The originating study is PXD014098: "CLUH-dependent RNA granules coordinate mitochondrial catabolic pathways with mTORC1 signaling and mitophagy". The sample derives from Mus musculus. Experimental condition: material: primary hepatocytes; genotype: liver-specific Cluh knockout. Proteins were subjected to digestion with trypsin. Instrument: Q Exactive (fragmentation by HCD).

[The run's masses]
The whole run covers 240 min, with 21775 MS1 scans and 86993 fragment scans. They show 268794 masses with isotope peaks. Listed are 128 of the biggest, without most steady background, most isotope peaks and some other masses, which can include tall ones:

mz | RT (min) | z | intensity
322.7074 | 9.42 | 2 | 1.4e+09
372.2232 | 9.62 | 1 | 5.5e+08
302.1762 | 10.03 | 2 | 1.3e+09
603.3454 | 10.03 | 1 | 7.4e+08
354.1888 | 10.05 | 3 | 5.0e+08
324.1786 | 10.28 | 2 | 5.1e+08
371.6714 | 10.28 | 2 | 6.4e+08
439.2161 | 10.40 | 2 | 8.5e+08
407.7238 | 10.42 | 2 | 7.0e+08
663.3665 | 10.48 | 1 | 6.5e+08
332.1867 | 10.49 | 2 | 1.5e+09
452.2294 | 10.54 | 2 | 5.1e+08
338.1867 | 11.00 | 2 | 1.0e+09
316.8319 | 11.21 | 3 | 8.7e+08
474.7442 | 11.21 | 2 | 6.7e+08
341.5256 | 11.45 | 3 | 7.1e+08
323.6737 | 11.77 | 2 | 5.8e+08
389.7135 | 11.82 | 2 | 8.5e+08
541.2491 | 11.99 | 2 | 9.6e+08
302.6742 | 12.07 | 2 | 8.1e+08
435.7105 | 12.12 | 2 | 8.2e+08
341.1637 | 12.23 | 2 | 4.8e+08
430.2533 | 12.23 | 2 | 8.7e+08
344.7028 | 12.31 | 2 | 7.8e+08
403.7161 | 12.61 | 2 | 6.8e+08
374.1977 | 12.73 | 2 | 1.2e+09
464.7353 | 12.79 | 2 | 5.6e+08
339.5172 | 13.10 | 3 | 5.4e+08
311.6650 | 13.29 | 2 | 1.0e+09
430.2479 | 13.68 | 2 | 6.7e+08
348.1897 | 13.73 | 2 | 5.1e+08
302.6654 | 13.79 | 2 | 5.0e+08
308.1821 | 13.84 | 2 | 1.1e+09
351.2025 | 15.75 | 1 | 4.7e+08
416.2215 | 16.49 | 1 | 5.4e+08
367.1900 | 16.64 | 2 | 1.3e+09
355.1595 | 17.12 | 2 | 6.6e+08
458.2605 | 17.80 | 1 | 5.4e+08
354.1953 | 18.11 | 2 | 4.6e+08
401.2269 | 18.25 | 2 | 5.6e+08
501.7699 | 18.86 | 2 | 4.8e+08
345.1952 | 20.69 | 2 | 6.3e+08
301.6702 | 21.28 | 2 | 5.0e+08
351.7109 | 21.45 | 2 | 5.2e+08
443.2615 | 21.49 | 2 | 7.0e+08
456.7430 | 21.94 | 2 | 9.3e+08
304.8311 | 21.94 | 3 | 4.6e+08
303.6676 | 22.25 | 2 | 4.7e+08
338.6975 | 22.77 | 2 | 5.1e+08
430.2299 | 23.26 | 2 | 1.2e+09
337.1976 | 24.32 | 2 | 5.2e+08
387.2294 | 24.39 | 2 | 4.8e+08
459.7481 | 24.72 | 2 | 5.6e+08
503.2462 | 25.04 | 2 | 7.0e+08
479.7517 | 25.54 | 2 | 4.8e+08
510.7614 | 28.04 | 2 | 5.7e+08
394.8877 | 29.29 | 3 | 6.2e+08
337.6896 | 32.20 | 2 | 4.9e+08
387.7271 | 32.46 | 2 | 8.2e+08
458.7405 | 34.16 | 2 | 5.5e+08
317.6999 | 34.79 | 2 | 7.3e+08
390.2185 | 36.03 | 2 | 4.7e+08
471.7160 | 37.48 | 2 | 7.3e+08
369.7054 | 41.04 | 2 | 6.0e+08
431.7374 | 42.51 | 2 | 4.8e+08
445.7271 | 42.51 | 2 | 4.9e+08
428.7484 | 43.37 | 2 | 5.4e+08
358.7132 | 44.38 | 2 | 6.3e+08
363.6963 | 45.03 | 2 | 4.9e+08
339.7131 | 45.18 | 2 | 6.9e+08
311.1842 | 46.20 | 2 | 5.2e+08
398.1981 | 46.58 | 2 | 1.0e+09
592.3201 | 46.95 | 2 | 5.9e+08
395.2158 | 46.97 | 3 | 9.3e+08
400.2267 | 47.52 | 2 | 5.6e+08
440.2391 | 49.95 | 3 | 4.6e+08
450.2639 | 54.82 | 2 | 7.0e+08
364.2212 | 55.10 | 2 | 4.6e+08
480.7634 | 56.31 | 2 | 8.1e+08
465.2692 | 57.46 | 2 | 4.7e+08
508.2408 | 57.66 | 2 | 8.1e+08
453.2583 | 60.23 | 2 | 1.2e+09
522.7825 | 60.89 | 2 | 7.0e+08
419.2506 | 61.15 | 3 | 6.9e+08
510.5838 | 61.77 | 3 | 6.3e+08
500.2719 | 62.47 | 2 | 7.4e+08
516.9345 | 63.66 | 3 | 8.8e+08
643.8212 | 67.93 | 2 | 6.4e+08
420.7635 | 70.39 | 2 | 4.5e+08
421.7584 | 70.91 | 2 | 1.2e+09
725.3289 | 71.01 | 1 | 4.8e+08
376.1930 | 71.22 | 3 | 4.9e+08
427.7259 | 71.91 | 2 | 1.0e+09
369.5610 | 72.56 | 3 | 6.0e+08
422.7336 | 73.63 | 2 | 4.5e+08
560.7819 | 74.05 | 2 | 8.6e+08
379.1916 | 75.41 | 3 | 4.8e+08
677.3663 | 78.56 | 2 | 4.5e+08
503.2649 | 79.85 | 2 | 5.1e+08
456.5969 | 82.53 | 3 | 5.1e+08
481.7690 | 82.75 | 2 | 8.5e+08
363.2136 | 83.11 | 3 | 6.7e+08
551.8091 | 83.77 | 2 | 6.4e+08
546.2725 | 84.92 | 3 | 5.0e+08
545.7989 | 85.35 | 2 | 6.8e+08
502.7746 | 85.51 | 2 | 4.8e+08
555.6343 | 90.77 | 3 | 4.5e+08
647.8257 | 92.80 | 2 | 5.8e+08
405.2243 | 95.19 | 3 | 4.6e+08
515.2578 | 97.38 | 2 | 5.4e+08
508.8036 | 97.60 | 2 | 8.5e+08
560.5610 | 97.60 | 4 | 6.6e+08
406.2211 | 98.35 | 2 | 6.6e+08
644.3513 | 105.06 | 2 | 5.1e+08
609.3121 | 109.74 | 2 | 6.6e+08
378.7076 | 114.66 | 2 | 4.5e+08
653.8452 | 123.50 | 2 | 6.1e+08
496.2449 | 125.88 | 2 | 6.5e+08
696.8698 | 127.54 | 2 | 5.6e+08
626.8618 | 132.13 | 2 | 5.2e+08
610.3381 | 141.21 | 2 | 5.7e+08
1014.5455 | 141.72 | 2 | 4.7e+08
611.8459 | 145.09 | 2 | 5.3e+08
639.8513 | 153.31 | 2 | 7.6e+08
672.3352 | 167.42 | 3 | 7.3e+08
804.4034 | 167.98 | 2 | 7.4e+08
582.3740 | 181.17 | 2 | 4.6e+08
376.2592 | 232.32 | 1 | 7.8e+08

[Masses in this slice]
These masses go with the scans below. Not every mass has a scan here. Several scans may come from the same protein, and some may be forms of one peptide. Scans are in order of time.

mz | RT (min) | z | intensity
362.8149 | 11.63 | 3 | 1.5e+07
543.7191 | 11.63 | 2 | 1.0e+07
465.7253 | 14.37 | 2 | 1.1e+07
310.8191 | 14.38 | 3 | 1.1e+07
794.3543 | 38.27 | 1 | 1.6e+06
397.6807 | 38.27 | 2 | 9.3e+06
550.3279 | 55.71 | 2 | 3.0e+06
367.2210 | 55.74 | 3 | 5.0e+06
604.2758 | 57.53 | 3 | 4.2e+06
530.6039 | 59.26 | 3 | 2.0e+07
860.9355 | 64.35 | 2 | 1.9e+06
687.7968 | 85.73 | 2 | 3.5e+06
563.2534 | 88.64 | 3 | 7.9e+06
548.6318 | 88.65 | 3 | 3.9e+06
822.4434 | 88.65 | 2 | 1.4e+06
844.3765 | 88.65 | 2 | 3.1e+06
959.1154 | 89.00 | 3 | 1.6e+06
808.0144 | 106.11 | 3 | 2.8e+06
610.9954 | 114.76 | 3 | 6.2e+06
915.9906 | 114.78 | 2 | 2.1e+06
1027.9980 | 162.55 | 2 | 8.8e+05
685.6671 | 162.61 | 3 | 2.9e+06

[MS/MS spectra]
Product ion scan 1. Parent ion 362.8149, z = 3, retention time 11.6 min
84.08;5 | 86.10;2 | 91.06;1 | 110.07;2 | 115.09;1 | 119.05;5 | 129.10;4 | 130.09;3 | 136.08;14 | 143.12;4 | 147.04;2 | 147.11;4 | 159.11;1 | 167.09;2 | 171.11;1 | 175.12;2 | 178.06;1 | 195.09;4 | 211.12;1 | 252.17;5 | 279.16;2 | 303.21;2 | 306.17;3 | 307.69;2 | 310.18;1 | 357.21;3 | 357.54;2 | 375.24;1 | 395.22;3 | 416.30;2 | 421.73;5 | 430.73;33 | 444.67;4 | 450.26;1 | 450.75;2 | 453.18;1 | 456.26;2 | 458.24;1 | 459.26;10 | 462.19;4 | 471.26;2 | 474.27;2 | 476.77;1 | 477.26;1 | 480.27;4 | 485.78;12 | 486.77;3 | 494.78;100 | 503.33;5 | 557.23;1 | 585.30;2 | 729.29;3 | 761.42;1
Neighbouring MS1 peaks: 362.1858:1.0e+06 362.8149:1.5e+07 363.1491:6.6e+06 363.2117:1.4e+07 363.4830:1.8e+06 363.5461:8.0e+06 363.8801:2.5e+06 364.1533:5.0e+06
Sequence: YGHGDSC[Carbamidomethyl]YK
Match confidence: 90%
Peak annotations: 136.08 (imm. Y); 84.08 (imm. K-NH3); 147.11 (y_1); 129.10 (y_1-H2O); 462.19 (y_8²⁺); 130.09 (y_1-NH3); 729.29 (y_6); 110.07 (imm. H); 310.18 (y_2); 453.18 (y_3-NH3)
Probable second peptide in the scan: VAREESLRK (3+, m/z 363.21): 171.11 (b_2); 303.21 (y_2); 416.30 (y_3); 456.26 (b_4); 503.33 (y_4); 585.30 (b_5); 761.42 (y_6)

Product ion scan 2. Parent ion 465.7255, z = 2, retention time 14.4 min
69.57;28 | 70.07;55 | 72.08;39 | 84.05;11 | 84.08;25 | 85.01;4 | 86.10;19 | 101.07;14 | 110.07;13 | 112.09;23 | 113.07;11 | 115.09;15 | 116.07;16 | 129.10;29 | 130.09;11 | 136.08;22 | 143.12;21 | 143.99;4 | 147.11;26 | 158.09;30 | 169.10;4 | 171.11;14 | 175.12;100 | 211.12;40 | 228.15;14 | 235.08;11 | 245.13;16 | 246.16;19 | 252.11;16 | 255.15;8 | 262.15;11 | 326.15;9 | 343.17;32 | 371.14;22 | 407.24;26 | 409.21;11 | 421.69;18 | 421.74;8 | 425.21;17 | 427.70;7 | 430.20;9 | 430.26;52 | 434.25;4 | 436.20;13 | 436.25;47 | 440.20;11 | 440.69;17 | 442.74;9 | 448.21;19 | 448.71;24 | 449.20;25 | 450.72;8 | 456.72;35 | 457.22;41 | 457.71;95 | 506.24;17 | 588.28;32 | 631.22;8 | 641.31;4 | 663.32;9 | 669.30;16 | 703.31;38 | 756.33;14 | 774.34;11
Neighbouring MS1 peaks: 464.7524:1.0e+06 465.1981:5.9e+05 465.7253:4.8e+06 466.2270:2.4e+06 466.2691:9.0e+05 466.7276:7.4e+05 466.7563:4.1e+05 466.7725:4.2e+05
Sequence: ARDYYSR
Match confidence: 99%
Peak annotations: 175.12 (y_1); 457.22 (parent-NH3²⁺); 211.12 (b_2-NH3); 703.31 (y_5); 456.72 (parent-H2O²⁺); 588.28 (y_4); 343.17 (b_3); 158.09 (y_1-NH3); 112.09 (imm. R-NH3); 136.08 (imm. Y); 421.69 (y_6-NH3²⁺); 506.24 (b_4); 425.21 (y_3); 245.13 (y_2-NH3); 669.30 (b_5); 756.33 (b_6); 228.15 (b_2); 262.15 (y_2); 430.20 (y_6²⁺); 326.15 (b_3-NH3); 641.31 (a_5)

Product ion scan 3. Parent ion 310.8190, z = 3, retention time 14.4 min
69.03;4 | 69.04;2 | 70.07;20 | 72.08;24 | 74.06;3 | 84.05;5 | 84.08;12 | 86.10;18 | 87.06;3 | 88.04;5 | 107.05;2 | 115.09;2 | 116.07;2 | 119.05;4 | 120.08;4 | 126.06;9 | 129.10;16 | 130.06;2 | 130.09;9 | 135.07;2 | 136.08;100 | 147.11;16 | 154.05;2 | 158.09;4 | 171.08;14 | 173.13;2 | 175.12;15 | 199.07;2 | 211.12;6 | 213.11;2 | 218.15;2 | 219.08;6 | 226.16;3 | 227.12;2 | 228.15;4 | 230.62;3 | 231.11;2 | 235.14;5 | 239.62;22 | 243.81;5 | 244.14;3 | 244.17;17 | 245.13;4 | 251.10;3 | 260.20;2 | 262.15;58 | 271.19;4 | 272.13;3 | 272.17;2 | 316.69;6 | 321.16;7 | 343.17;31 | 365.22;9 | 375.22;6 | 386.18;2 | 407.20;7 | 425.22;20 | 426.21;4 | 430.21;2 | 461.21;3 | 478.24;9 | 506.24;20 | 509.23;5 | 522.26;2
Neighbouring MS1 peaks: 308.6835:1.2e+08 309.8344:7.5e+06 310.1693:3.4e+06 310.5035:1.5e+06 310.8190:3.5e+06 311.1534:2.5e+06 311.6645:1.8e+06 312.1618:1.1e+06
Same neutral mass as scan 2, at another charge and at about the same time. Recurring here: that scan's b_2, b_3, b_4, y_1, y_2, y_3 and y_6²⁺.
Sequence: ARDYYSR
Match confidence: 99%
Peak annotations: 136.08 (imm. Y); 262.15 (y_2); 343.17 (b_3); 506.24 (b_4); 425.22 (y_3); 175.12 (y_1); 478.24 (a_4); 407.20 (y_3-H2O); 211.12 (b_2-NH3); 88.04 (imm. D); 228.15 (b_2); 158.09 (y_1-NH3); 245.13 (y_2-NH3); 251.10 (int. YS); 272.13 (int. RD); 430.21 (y_6²⁺); 213.11 (y_3²⁺)

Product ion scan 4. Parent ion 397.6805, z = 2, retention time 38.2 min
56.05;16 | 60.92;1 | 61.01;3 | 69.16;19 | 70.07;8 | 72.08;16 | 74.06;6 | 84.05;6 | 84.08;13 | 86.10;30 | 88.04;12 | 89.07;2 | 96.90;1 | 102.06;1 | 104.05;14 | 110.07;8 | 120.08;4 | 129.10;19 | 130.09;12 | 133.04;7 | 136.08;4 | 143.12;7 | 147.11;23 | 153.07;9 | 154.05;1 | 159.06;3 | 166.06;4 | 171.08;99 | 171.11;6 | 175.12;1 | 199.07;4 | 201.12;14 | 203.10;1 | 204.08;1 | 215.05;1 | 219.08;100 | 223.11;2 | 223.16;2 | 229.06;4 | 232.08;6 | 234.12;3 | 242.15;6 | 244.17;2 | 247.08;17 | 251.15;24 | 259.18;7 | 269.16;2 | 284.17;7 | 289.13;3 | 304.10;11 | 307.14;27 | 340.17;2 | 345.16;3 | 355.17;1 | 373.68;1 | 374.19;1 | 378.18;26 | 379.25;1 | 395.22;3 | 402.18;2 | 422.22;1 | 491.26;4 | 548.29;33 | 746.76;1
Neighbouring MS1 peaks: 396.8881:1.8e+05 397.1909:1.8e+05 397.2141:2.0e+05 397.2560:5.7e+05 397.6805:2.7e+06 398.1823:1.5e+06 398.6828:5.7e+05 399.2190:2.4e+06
Sequence: DMGLAC[Carbamidomethyl]K
Match confidence: 99%
Peak annotations: 219.08 (a_2); 548.29 (y_5); 86.10 (imm. L/I); 307.14 (y_2); 378.18 (y_3); 147.11 (y_1); 129.10 (y_1-H2O); 247.08 (b_2); 104.05 (imm. M); 84.08 (imm. K-NH3); 130.09 (y_1-NH3); 88.04 (a_1); 304.10 (b_3); 133.04 (imm. C(cam)); 143.12 (int. GL-CO); 171.11 (int. GL); 242.15 (int. GLA); 232.08 (int. AC[Carbamidomethyl]); 229.06 (b_2-H2O); 491.26 (y_4); 345.16 (int. LAC[Carbamidomethyl]); 289.13 (y_2-H2O); 340.17 (y_6²⁺); 402.18 (int. GLAC[Carbamidomethyl]); 204.08 (int. AC[Carbamidomethyl]-CO)

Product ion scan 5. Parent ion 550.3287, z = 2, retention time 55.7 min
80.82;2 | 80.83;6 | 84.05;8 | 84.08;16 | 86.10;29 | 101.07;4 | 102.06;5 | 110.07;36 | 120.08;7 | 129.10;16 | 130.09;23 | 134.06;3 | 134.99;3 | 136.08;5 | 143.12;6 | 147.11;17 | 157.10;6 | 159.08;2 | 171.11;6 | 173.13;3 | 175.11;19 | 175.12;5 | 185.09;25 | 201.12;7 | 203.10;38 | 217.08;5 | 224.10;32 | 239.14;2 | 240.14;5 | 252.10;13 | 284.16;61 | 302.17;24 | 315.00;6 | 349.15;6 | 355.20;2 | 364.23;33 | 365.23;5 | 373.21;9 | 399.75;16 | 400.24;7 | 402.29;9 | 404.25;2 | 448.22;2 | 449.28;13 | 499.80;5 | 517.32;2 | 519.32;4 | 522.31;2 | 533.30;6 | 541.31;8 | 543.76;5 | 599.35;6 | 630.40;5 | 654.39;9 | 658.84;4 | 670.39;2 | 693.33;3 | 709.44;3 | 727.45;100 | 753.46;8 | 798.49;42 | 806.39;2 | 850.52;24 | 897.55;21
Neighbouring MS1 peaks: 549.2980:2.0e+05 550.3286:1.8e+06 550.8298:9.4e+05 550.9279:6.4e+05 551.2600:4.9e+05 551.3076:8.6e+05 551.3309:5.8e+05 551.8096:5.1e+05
Sequence: TTVAPLDRVK
Match confidence: 99%
Peak annotations: 727.45 (y_6); 284.16 (b_3-H2O); 798.49 (y_7); 203.10 (b_2); 364.23 (y_6²⁺); 86.10 (imm. L/I); 185.09 (b_2-H2O); 302.17 (b_3); 130.09 (y_1-NH3); 897.55 (y_8); 175.11 (a_2); 147.11 (y_1); 84.08 (imm. K-NH3); 399.75 (y_7²⁺); 129.10 (y_1-H2O); 449.28 (y_8²⁺); 402.29 (y_3); 373.21 (b_4); 201.12 (int. TV); 143.12 (int. VA-CO); 171.11 (int. VA); 630.40 (y_5); 499.80 (y_9²⁺); 709.44 (y_6-H2O); 173.13 (int. TV-CO); 517.32 (y_4); 355.20 (b_4-H2O)

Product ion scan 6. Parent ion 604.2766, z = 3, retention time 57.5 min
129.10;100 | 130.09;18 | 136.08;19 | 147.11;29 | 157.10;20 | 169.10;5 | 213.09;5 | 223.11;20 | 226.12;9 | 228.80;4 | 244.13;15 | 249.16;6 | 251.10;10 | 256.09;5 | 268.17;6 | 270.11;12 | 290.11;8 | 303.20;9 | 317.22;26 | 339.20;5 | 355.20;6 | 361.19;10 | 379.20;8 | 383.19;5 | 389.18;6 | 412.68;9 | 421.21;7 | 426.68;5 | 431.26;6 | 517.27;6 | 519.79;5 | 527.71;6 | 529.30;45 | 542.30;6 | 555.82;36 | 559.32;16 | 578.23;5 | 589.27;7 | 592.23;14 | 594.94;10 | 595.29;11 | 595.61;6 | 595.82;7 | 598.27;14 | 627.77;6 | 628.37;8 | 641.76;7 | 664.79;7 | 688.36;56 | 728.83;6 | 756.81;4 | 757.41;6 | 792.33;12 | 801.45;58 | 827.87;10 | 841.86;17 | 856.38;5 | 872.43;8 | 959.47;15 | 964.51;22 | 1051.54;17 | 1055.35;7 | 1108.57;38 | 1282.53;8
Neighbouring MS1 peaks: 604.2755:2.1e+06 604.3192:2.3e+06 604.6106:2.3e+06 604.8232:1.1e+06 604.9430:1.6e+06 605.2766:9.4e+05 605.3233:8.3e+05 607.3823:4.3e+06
Sequence: no peptide assigned

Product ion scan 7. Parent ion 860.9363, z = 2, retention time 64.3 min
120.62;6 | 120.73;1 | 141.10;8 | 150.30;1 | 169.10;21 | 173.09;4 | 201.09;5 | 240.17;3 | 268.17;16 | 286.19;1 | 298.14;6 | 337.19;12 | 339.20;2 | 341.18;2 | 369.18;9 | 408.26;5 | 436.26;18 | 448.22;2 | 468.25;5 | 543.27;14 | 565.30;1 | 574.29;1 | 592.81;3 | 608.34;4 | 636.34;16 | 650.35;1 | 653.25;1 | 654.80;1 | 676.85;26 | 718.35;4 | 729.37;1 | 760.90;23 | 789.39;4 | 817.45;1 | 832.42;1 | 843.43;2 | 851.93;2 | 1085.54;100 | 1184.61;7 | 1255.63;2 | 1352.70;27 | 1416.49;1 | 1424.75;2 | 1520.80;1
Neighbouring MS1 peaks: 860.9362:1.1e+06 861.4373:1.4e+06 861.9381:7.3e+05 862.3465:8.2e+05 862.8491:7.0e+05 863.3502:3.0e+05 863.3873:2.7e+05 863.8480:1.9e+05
Sequence: AEPAPAVPQAAGSGGPTSR
Match confidence: 99%
Peak annotations: 1085.54 (y_12); 1352.70 (y_15); 676.85 (y_15²⁺); 760.90 (y_17²⁺); 169.10 (int. PA); 436.26 (int. PAPAV); 636.34 (b_7); 268.17 (int. PAV); 543.27 (y_12²⁺); 337.19 (int. PAPA); 369.18 (b_4); 141.10 (int. PA-CO); 1184.61 (y_13); 298.14 (b_3); 201.09 (b_2); 718.35 (y_8); 608.34 (a_7); 789.39 (y_9); 173.09 (a_2); 592.81 (y_13²⁺); 851.93 (parent-H2O²⁺); 1255.63 (y_14); 339.20 (int. APAV); 448.22 (b_5-H2O); 341.18 (a_4); 1520.80 (y_17); 574.29 (y_6)

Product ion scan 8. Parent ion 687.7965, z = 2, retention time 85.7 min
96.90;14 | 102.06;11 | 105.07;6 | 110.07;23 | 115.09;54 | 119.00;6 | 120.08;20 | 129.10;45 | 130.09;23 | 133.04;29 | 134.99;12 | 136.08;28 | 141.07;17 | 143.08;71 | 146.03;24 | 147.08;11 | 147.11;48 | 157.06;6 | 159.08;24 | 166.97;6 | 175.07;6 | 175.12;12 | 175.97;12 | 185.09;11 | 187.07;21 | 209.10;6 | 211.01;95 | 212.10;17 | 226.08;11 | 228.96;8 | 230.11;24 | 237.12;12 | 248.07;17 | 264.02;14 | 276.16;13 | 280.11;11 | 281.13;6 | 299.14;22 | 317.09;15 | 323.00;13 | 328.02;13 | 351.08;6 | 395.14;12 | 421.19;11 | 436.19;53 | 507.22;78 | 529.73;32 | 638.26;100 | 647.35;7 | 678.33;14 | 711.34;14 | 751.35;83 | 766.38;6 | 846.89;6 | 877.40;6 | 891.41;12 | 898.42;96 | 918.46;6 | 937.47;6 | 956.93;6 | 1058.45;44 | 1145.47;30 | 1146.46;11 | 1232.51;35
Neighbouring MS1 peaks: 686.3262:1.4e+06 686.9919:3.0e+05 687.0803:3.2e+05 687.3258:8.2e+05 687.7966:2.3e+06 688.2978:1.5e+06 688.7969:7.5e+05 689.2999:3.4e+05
Sequence: AASSC[Carbamidomethyl]FLMAC[Carbamidomethyl]EK
Match confidence: 99%
Peak annotations: 638.26 (y_5); 898.42 (y_7); 751.35 (y_6); 507.22 (y_4); 143.08 (b_2); 115.09 (a_2); 436.19 (y_3); 147.11 (y_1); 129.10 (y_1-H2O); 1058.45 (y_8); 1232.51 (y_10); 529.73 (y_8²⁺); 1145.47 (y_9); 133.04 (imm. C(cam)); 230.11 (b_3); 159.08 (int. AS); 130.09 (y_1-NH3); 299.14 (b_4-H2O); 120.08 (imm. F); 248.07 (int. SC[Carbamidomethyl]); 212.10 (b_3-H2O); 141.07 (int. AS-H2O); 276.16 (y_2); 395.14 (int. SC[Carbamidomethyl]F); 102.06 (imm. E); 421.19 (int. C[Carbamidomethyl]FL); 147.08 (int. SS-CO); 157.06 (int. SS-H2O); 175.07 (int. SS)

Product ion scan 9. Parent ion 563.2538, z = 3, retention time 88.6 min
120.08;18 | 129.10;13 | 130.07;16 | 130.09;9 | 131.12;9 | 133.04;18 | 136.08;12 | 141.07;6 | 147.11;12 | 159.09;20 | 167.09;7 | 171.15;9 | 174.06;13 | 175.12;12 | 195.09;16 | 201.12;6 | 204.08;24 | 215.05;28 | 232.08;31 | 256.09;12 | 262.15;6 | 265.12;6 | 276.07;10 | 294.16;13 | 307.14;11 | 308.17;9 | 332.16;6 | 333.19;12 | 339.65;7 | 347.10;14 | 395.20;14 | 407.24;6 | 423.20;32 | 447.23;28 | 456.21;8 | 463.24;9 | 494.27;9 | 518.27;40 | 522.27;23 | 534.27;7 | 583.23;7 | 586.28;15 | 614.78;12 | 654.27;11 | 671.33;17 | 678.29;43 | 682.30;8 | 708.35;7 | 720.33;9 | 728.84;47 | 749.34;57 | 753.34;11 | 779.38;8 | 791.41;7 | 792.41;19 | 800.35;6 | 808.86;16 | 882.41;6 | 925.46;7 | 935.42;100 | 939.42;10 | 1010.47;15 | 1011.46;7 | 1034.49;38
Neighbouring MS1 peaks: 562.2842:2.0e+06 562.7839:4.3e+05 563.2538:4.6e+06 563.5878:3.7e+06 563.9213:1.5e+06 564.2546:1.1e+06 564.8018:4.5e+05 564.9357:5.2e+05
Sequence: AC[Carbamidomethyl]DLGHVWAC[Carbamidomethyl]ANASR
Match confidence: 99%
Peak annotations: 935.42 (y_8); 749.34 (y_7); 728.84 (y_13²⁺); 678.29 (y_6); 518.27 (y_5); 1034.49 (y_9); 423.20 (int. DLGH); 232.08 (b_2); 447.23 (y_4); 204.08 (a_2); 159.09 (imm. W); 133.04 (imm. C(cam)); 671.33 (y_12²⁺); 808.86 (y_14²⁺); 195.09 (int. GH); 586.28 (y_10²⁺); 347.10 (b_3); 294.16 (int. GHV); 175.12 (y_1); 614.78 (y_11²⁺); 333.19 (y_3); 753.34 (b_7); 654.27 (b_6); 276.07 (int. C[Carbamidomethyl]D); 939.42 (b_8); 720.33 (y_13-NH3²⁺); 308.17 (int. LGH); 339.65 (y_6²⁺); 167.09 (int. GH-CO); 262.15 (y_2); 407.24 (int. LGHV); 800.35 (y_14-NH3²⁺)

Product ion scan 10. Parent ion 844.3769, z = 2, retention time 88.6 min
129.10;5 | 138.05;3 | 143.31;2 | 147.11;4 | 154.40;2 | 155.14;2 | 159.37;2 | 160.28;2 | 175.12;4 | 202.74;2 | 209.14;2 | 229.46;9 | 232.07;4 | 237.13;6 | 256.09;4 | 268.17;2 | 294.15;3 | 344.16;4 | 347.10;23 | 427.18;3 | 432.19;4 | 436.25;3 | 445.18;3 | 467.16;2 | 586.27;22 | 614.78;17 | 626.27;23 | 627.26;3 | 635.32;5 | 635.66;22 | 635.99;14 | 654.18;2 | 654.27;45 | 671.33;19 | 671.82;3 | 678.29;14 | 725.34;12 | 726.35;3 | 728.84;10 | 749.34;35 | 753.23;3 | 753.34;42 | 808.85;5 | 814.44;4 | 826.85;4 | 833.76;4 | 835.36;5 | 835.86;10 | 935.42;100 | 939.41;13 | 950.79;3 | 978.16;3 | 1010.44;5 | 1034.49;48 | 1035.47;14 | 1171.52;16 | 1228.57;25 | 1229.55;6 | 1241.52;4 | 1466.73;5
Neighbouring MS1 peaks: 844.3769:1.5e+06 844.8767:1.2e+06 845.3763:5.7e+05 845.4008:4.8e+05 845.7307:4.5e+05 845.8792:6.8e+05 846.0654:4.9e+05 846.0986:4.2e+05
The same neutral mass as scan 9, in a different charge state and at about the same time. Shared peaks include that scan's y_7, y_8, y_9, y_10²⁺, y_11²⁺, y_12²⁺, y_13²⁺ and y_14²⁺.
Sequence: AC[Carbamidomethyl]DLGHVWAC[Carbamidomethyl]ANASR
Match confidence: 99%
Peak annotations: 935.42 (y_8); 1034.49 (y_9); 654.27 (b_6); 753.34 (b_7); 749.34 (y_7); 1228.57 (y_11); 626.27 (a_6); 347.10 (b_3); 586.27 (y_10²⁺); 671.33 (y_12²⁺); 614.78 (y_11²⁺); 1171.52 (y_10); 678.29 (y_6); 939.41 (b_8); 725.34 (a_7); 728.84 (y_13²⁺); 835.86 (parent-NH3²⁺); 237.13 (int. HV); 808.85 (y_14²⁺); 1010.44 (b_9); 835.36 (parent-H2O²⁺); 232.07 (b_2); 1241.52 (b_11); 175.12 (y_1); 294.15 (int. GHV); 209.14 (int. HV-CO)

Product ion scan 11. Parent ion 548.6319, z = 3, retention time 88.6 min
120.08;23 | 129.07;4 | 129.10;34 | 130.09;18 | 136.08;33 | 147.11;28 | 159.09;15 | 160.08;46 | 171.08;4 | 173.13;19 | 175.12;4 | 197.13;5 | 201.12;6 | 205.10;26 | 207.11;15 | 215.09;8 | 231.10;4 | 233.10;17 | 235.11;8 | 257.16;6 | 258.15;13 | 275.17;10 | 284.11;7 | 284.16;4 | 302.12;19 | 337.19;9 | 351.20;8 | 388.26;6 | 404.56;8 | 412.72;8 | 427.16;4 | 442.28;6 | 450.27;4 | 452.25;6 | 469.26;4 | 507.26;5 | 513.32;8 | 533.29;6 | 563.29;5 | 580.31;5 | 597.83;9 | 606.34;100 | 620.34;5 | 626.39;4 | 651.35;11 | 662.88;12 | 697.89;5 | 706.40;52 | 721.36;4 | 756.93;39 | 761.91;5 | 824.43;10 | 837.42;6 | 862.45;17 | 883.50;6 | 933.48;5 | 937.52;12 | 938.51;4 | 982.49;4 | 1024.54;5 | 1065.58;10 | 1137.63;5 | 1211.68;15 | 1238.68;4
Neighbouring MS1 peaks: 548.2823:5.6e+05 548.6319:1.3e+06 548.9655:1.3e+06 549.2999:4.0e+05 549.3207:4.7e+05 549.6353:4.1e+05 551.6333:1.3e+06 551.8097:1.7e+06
Sequence: MTSLPAERIQEIQK
Match confidence: 99%
Peak annotations: 606.34 (y_10²⁺); 706.40 (y_12²⁺); 756.93 (y_13²⁺); 129.10 (y_1-H2O); 147.11 (y_1); 205.10 (a_2); 302.12 (b_3-H2O); 173.13 (int. SL-CO); 130.09 (y_1-NH3); 233.10 (b_2); 1211.68 (y_10); 258.15 (y_2-NH3); 662.88 (y_11²⁺); 275.17 (y_2); 597.83 (y_10-NH3²⁺); 215.09 (b_2-H2O); 257.16 (y_2-H2O); 201.12 (int. SL); 388.26 (y_3); 697.89 (y_12-NH3²⁺)

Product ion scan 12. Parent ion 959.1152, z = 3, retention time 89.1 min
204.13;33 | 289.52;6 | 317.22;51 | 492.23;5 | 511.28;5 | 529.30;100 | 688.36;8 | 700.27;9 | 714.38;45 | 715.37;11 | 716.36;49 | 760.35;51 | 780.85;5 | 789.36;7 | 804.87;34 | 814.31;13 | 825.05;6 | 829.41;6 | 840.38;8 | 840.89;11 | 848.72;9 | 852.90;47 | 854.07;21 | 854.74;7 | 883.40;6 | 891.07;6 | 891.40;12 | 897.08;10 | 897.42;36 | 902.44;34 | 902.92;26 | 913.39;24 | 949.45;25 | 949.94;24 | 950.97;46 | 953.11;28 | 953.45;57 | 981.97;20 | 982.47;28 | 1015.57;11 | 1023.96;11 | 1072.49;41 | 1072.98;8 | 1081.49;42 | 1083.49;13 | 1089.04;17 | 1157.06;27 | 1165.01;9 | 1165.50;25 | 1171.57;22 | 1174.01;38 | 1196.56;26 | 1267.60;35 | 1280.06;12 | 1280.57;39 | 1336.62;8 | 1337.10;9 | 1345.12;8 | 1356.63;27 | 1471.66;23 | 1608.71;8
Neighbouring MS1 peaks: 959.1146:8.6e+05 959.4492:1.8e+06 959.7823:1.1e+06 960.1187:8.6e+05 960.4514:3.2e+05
Sequence: SVESC[Carbamidomethyl]HNVGLLAHDGQVNEDGQPDLGK
Match confidence: 99%
Peak annotations: 529.30 (y_5); 953.45 (parent-NH3³⁺); 317.22 (y_3); 760.35 (b_14²⁺); 852.90 (b_16²⁺); 714.38 (y_7); 1081.49 (b_20²⁺); 1072.49 (y_10); 1280.57 (y_24²⁺); 1174.01 (b_22²⁺); 1267.60 (b_12); 804.87 (y_15²⁺); 204.13 (y_2); 953.11 (parent-H2O³⁺); 982.47 (y_19²⁺ 13C); 1356.63 (y_13); 1157.06 (y_22²⁺); 1196.56 (b_11); 1165.50 (b_22-NH3²⁺); 913.39 (b_8); 1471.66 (y_14); 1171.57 (y_11); 854.07 (y_24³⁺); 981.97 (y_19²⁺); 814.31 (b_7); 1083.49 (b_10); 1280.06 (b_24²⁺); 1023.96 (b_19²⁺); 897.08 (y_25³⁺); 700.27 (b_6); 1165.01 (b_22-H2O²⁺); 1345.12 (y_25²⁺); 840.38 (y_16²⁺); 1336.62 (b_25²⁺); 1072.98 (b_20-NH3²⁺); 1608.71 (y_15); 829.41 (y_8); 511.28 (y_5-H2O)

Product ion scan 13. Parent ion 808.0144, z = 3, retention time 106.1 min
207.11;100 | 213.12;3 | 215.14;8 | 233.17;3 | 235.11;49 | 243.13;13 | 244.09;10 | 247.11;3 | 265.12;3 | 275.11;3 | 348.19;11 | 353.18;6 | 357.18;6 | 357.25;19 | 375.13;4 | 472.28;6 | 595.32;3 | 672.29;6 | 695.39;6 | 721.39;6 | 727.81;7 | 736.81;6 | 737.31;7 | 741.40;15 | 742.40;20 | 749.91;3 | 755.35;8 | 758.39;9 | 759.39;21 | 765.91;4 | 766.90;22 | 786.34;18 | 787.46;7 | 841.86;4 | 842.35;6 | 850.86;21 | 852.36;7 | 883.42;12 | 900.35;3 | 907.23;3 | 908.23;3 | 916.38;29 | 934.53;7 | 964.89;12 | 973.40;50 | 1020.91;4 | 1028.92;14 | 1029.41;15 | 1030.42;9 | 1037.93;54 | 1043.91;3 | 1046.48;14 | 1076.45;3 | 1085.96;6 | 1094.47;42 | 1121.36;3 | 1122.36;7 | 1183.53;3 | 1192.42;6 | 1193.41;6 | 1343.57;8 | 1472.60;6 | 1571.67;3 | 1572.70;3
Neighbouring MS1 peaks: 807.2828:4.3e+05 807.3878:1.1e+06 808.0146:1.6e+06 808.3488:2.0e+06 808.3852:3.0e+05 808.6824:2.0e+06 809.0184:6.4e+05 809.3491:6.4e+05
Sequence: SFLENMEVEC[Carbamidomethyl]HYQC[Carbamidomethyl]YREK
Match confidence: 99%
Peak annotations: 207.11 (a_2); 1037.93 (y_15²⁺); 973.40 (y_14²⁺); 235.11 (b_2); 1094.47 (y_16²⁺); 916.38 (y_13²⁺); 850.86 (y_12²⁺); 786.34 (y_11²⁺); 1029.41 (y_15-NH3²⁺); 1046.48 (y_7); 1028.92 (y_15-H2O²⁺); 243.13 (int. LE); 964.89 (y_14-NH3²⁺); 883.42 (y_6); 348.19 (b_3); 244.09 (int. EN); 1343.57 (y_9); 215.14 (int. LE-CO); 755.35 (y_5); 737.31 (y_10²⁺ 13C); 727.81 (y_10-H2O²⁺); 357.18 (int. LEN); 842.35 (y_12-NH3²⁺); 672.29 (y_9²⁺); 736.81 (y_10²⁺); 1085.96 (y_16-NH3²⁺); 1472.60 (y_10); 375.13 (int. ENM); 841.86 (y_12-H2O²⁺); 1571.67 (y_11); 1183.53 (y_8); 595.32 (y_4)

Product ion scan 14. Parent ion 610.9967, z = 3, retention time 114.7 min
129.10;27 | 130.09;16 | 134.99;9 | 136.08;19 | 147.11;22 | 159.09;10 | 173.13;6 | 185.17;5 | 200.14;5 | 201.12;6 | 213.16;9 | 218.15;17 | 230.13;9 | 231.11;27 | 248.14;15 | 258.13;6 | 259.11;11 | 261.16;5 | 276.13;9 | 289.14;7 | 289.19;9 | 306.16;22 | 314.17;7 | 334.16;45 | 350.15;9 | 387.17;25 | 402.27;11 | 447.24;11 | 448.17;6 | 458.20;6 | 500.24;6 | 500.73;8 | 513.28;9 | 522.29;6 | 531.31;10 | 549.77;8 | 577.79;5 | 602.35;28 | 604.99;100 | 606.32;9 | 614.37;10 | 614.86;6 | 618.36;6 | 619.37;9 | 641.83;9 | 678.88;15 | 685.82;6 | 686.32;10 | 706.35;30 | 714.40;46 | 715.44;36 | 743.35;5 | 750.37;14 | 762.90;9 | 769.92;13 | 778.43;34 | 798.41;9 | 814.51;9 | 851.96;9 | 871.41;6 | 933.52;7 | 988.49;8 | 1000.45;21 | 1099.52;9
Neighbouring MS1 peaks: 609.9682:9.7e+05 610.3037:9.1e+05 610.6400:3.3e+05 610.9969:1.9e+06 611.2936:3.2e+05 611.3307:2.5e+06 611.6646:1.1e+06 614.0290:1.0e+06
Sequence: QFQAERQEVLAELAAK
Match confidence: 99%
Peak annotations: 604.99 (parent-H2O³⁺); 714.40 (y_13²⁺); 715.44 (y_7); 778.43 (y_14²⁺); 706.35 (b_12-H2O²⁺); 602.35 (y_6); 129.10 (y_1-H2O); 387.17 (b_3-NH3); 147.11 (y_1); 1000.45 (b_8-NH3); 218.15 (y_2); 130.09 (y_1-NH3); 248.14 (a_2); 678.88 (y_12²⁺); 769.92 (y_14-NH3²⁺); 259.11 (b_2-NH3); 402.27 (y_4); 531.31 (y_5); 276.13 (b_2); 513.28 (int. RQEV); 1099.52 (b_9-NH3); 641.83 (b_11-H2O²⁺); 606.32 (b_10-H2O²⁺); 762.90 (b_13-H2O²⁺); 289.19 (y_3); 814.51 (y_8); 798.41 (b_14-H2O²⁺); 213.16 (int. VL); 851.96 (y_15²⁺); 549.77 (b_9-H2O²⁺); 500.73 (b_8-NH3²⁺); 314.17 (int. LAE); 201.12 (y_2-NH3); 500.24 (b_8-H2O²⁺); 258.13 (b_2-H2O); 871.41 (b_7-NH3); 458.20 (b_4-NH3); 185.17 (int. VL-CO); 743.35 (b_6-NH3); 200.14 (y_2-H2O)

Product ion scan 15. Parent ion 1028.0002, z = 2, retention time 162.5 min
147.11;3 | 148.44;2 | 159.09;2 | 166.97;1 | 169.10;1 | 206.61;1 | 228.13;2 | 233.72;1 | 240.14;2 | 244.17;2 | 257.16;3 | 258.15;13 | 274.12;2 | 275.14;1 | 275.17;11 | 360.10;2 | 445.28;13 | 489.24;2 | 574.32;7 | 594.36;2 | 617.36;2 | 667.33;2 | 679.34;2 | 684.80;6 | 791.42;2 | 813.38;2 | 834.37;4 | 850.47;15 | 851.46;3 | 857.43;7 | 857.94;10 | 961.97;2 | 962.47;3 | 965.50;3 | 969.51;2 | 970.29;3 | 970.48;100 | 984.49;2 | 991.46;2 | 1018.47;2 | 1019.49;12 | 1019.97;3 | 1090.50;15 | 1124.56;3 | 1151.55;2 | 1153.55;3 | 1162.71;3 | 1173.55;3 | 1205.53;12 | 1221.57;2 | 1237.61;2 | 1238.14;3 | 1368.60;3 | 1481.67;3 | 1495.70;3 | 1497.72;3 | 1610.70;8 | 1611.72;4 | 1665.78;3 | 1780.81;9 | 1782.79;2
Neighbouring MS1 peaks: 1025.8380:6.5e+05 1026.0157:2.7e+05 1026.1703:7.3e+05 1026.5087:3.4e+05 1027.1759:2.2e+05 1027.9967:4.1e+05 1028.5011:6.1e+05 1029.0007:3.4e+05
Sequence: DPEGC[Carbamidomethyl]YRLVDYLEGIQK
Match confidence: 99%
Peak annotations: 970.48 (y_16²⁺); 850.47 (y_7); 1090.50 (b_9); 258.15 (y_2-NH3); 445.28 (y_4); 1205.53 (b_10); 1019.49 (parent-NH3²⁺); 275.17 (y_2); 857.94 (y_14²⁺ 13C); 1780.81 (b_15); 1610.70 (b_13); 857.43 (y_14²⁺); 574.32 (y_5); 684.80 (b_11²⁺); 834.37 (b_14²⁺); 1368.60 (b_11); 962.47 (y_16-NH3²⁺ 13C); 1481.67 (b_12); 965.50 (y_8); 147.11 (y_1); 257.16 (y_2-H2O); 961.97 (y_16-NH3²⁺)

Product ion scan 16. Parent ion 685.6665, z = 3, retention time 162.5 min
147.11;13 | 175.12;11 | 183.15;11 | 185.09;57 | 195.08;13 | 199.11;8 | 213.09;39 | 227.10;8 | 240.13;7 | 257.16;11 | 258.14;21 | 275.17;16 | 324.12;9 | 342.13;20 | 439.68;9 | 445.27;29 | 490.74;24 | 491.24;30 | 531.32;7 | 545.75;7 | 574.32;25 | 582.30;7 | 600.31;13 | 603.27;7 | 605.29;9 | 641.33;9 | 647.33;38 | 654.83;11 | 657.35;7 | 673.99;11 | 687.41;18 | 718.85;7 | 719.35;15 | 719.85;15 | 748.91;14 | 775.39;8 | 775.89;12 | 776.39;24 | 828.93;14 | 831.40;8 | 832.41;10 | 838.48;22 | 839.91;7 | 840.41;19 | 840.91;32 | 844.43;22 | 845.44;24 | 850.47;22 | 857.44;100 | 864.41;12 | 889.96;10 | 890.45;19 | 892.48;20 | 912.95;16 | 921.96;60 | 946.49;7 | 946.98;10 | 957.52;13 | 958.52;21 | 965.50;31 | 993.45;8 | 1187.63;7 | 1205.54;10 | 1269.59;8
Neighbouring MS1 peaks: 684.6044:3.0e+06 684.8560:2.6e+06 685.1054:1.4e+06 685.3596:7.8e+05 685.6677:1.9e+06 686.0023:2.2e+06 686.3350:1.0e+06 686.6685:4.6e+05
The same neutral mass as scan 15, at another charge and at about the same time. Shared peaks include that scan's b_10, y_1, y_2, y_4, y_5, y_7, y_8 and y_14²⁺.
Sequence: DPEGC[Carbamidomethyl]YRLVDYLEGIQK
Match confidence: 99%
Peak annotations: 857.44 (y_14²⁺); 921.96 (y_15²⁺); 185.09 (a_2); 213.09 (b_2); 647.33 (y_16³⁺); 965.50 (y_8); 445.27 (y_4); 574.32 (y_5); 850.47 (y_7); 258.14 (y_2-NH3); 342.13 (b_3); 687.41 (y_6); 912.95 (y_15-H2O²⁺); 275.17 (y_2); 828.93 (y_13²⁺); 748.91 (y_12²⁺); 195.08 (b_2-H2O); 147.11 (y_1); 257.16 (y_2-H2O); 1205.54 (b_10); 324.12 (b_3-H2O); 439.68 (b_7²⁺); 227.10 (int. PE); 199.11 (int. PE-CO); 603.27 (b_10²⁺); 545.75 (b_9²⁺)

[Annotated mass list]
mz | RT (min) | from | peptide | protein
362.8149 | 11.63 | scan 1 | YGHGDSC[Carbamidomethyl]YK | Coa7
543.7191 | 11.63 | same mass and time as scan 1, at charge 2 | YGHGDSC[Carbamidomethyl]YK | Coa7
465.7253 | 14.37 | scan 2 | ARDYYSR | Coa7
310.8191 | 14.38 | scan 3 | ARDYYSR | Coa7
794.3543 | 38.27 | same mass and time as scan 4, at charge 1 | DMGLAC[Carbamidomethyl]K | Coa7
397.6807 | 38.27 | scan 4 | DMGLAC[Carbamidomethyl]K | Coa7
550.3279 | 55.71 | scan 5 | TTVAPLDRVK | Slc25a16
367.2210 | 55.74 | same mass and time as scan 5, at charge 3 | TTVAPLDRVK | Slc25a16
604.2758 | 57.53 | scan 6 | unassigned | -
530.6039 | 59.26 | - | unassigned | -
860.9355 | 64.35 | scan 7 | AEPAPAVPQAAGSGGPTSR | Slc25a16
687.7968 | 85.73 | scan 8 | AASSC[Carbamidomethyl]FLMAC[Carbamidomethyl]EK | Coa7
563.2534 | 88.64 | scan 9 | AC[Carbamidomethyl]DLGHVWAC[Carbamidomethyl]ANASR | Coa7
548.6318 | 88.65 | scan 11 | MTSLPAERIQEIQK | Nmt1
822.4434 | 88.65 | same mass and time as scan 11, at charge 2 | MTSLPAERIQEIQK | Nmt1
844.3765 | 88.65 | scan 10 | AC[Carbamidomethyl]DLGHVWAC[Carbamidomethyl]ANASR | Coa7
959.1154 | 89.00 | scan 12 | SVESC[Carbamidomethyl]HNVGLLAHDGQVNEDGQPDLGK | Coa7
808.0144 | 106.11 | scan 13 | SFLENMEVEC[Carbamidomethyl]HYQC[Carbamidomethyl]YREK | Coa7
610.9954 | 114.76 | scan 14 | QFQAERQEVLAELAAK | Gpt
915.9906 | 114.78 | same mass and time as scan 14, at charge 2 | QFQAERQEVLAELAAK | Gpt
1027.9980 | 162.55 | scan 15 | DPEGC[Carbamidomethyl]YRLVDYLEGIQK | Coa7
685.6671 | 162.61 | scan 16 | DPEGC[Carbamidomethyl]YRLVDYLEGIQK | Coa7

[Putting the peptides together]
- Scans 1, 2, 3, 4, 8, 9, 10, 12, 13, 15 and 16: 8 peptides of Cytochrome c oxidase assembly factor 7 (Coa7, Q921H9). These scans cover residues 15-49, 65-73, 91-102, 107-140, 167-173 and 178-192 of its 231 residues.
- Scans 5 and 7: 2 peptides of Solute carrier family 25 member 16 (Slc25a16, Q8C0K5). These scans cover residues 13-31 and 52-61 of its 332 residues.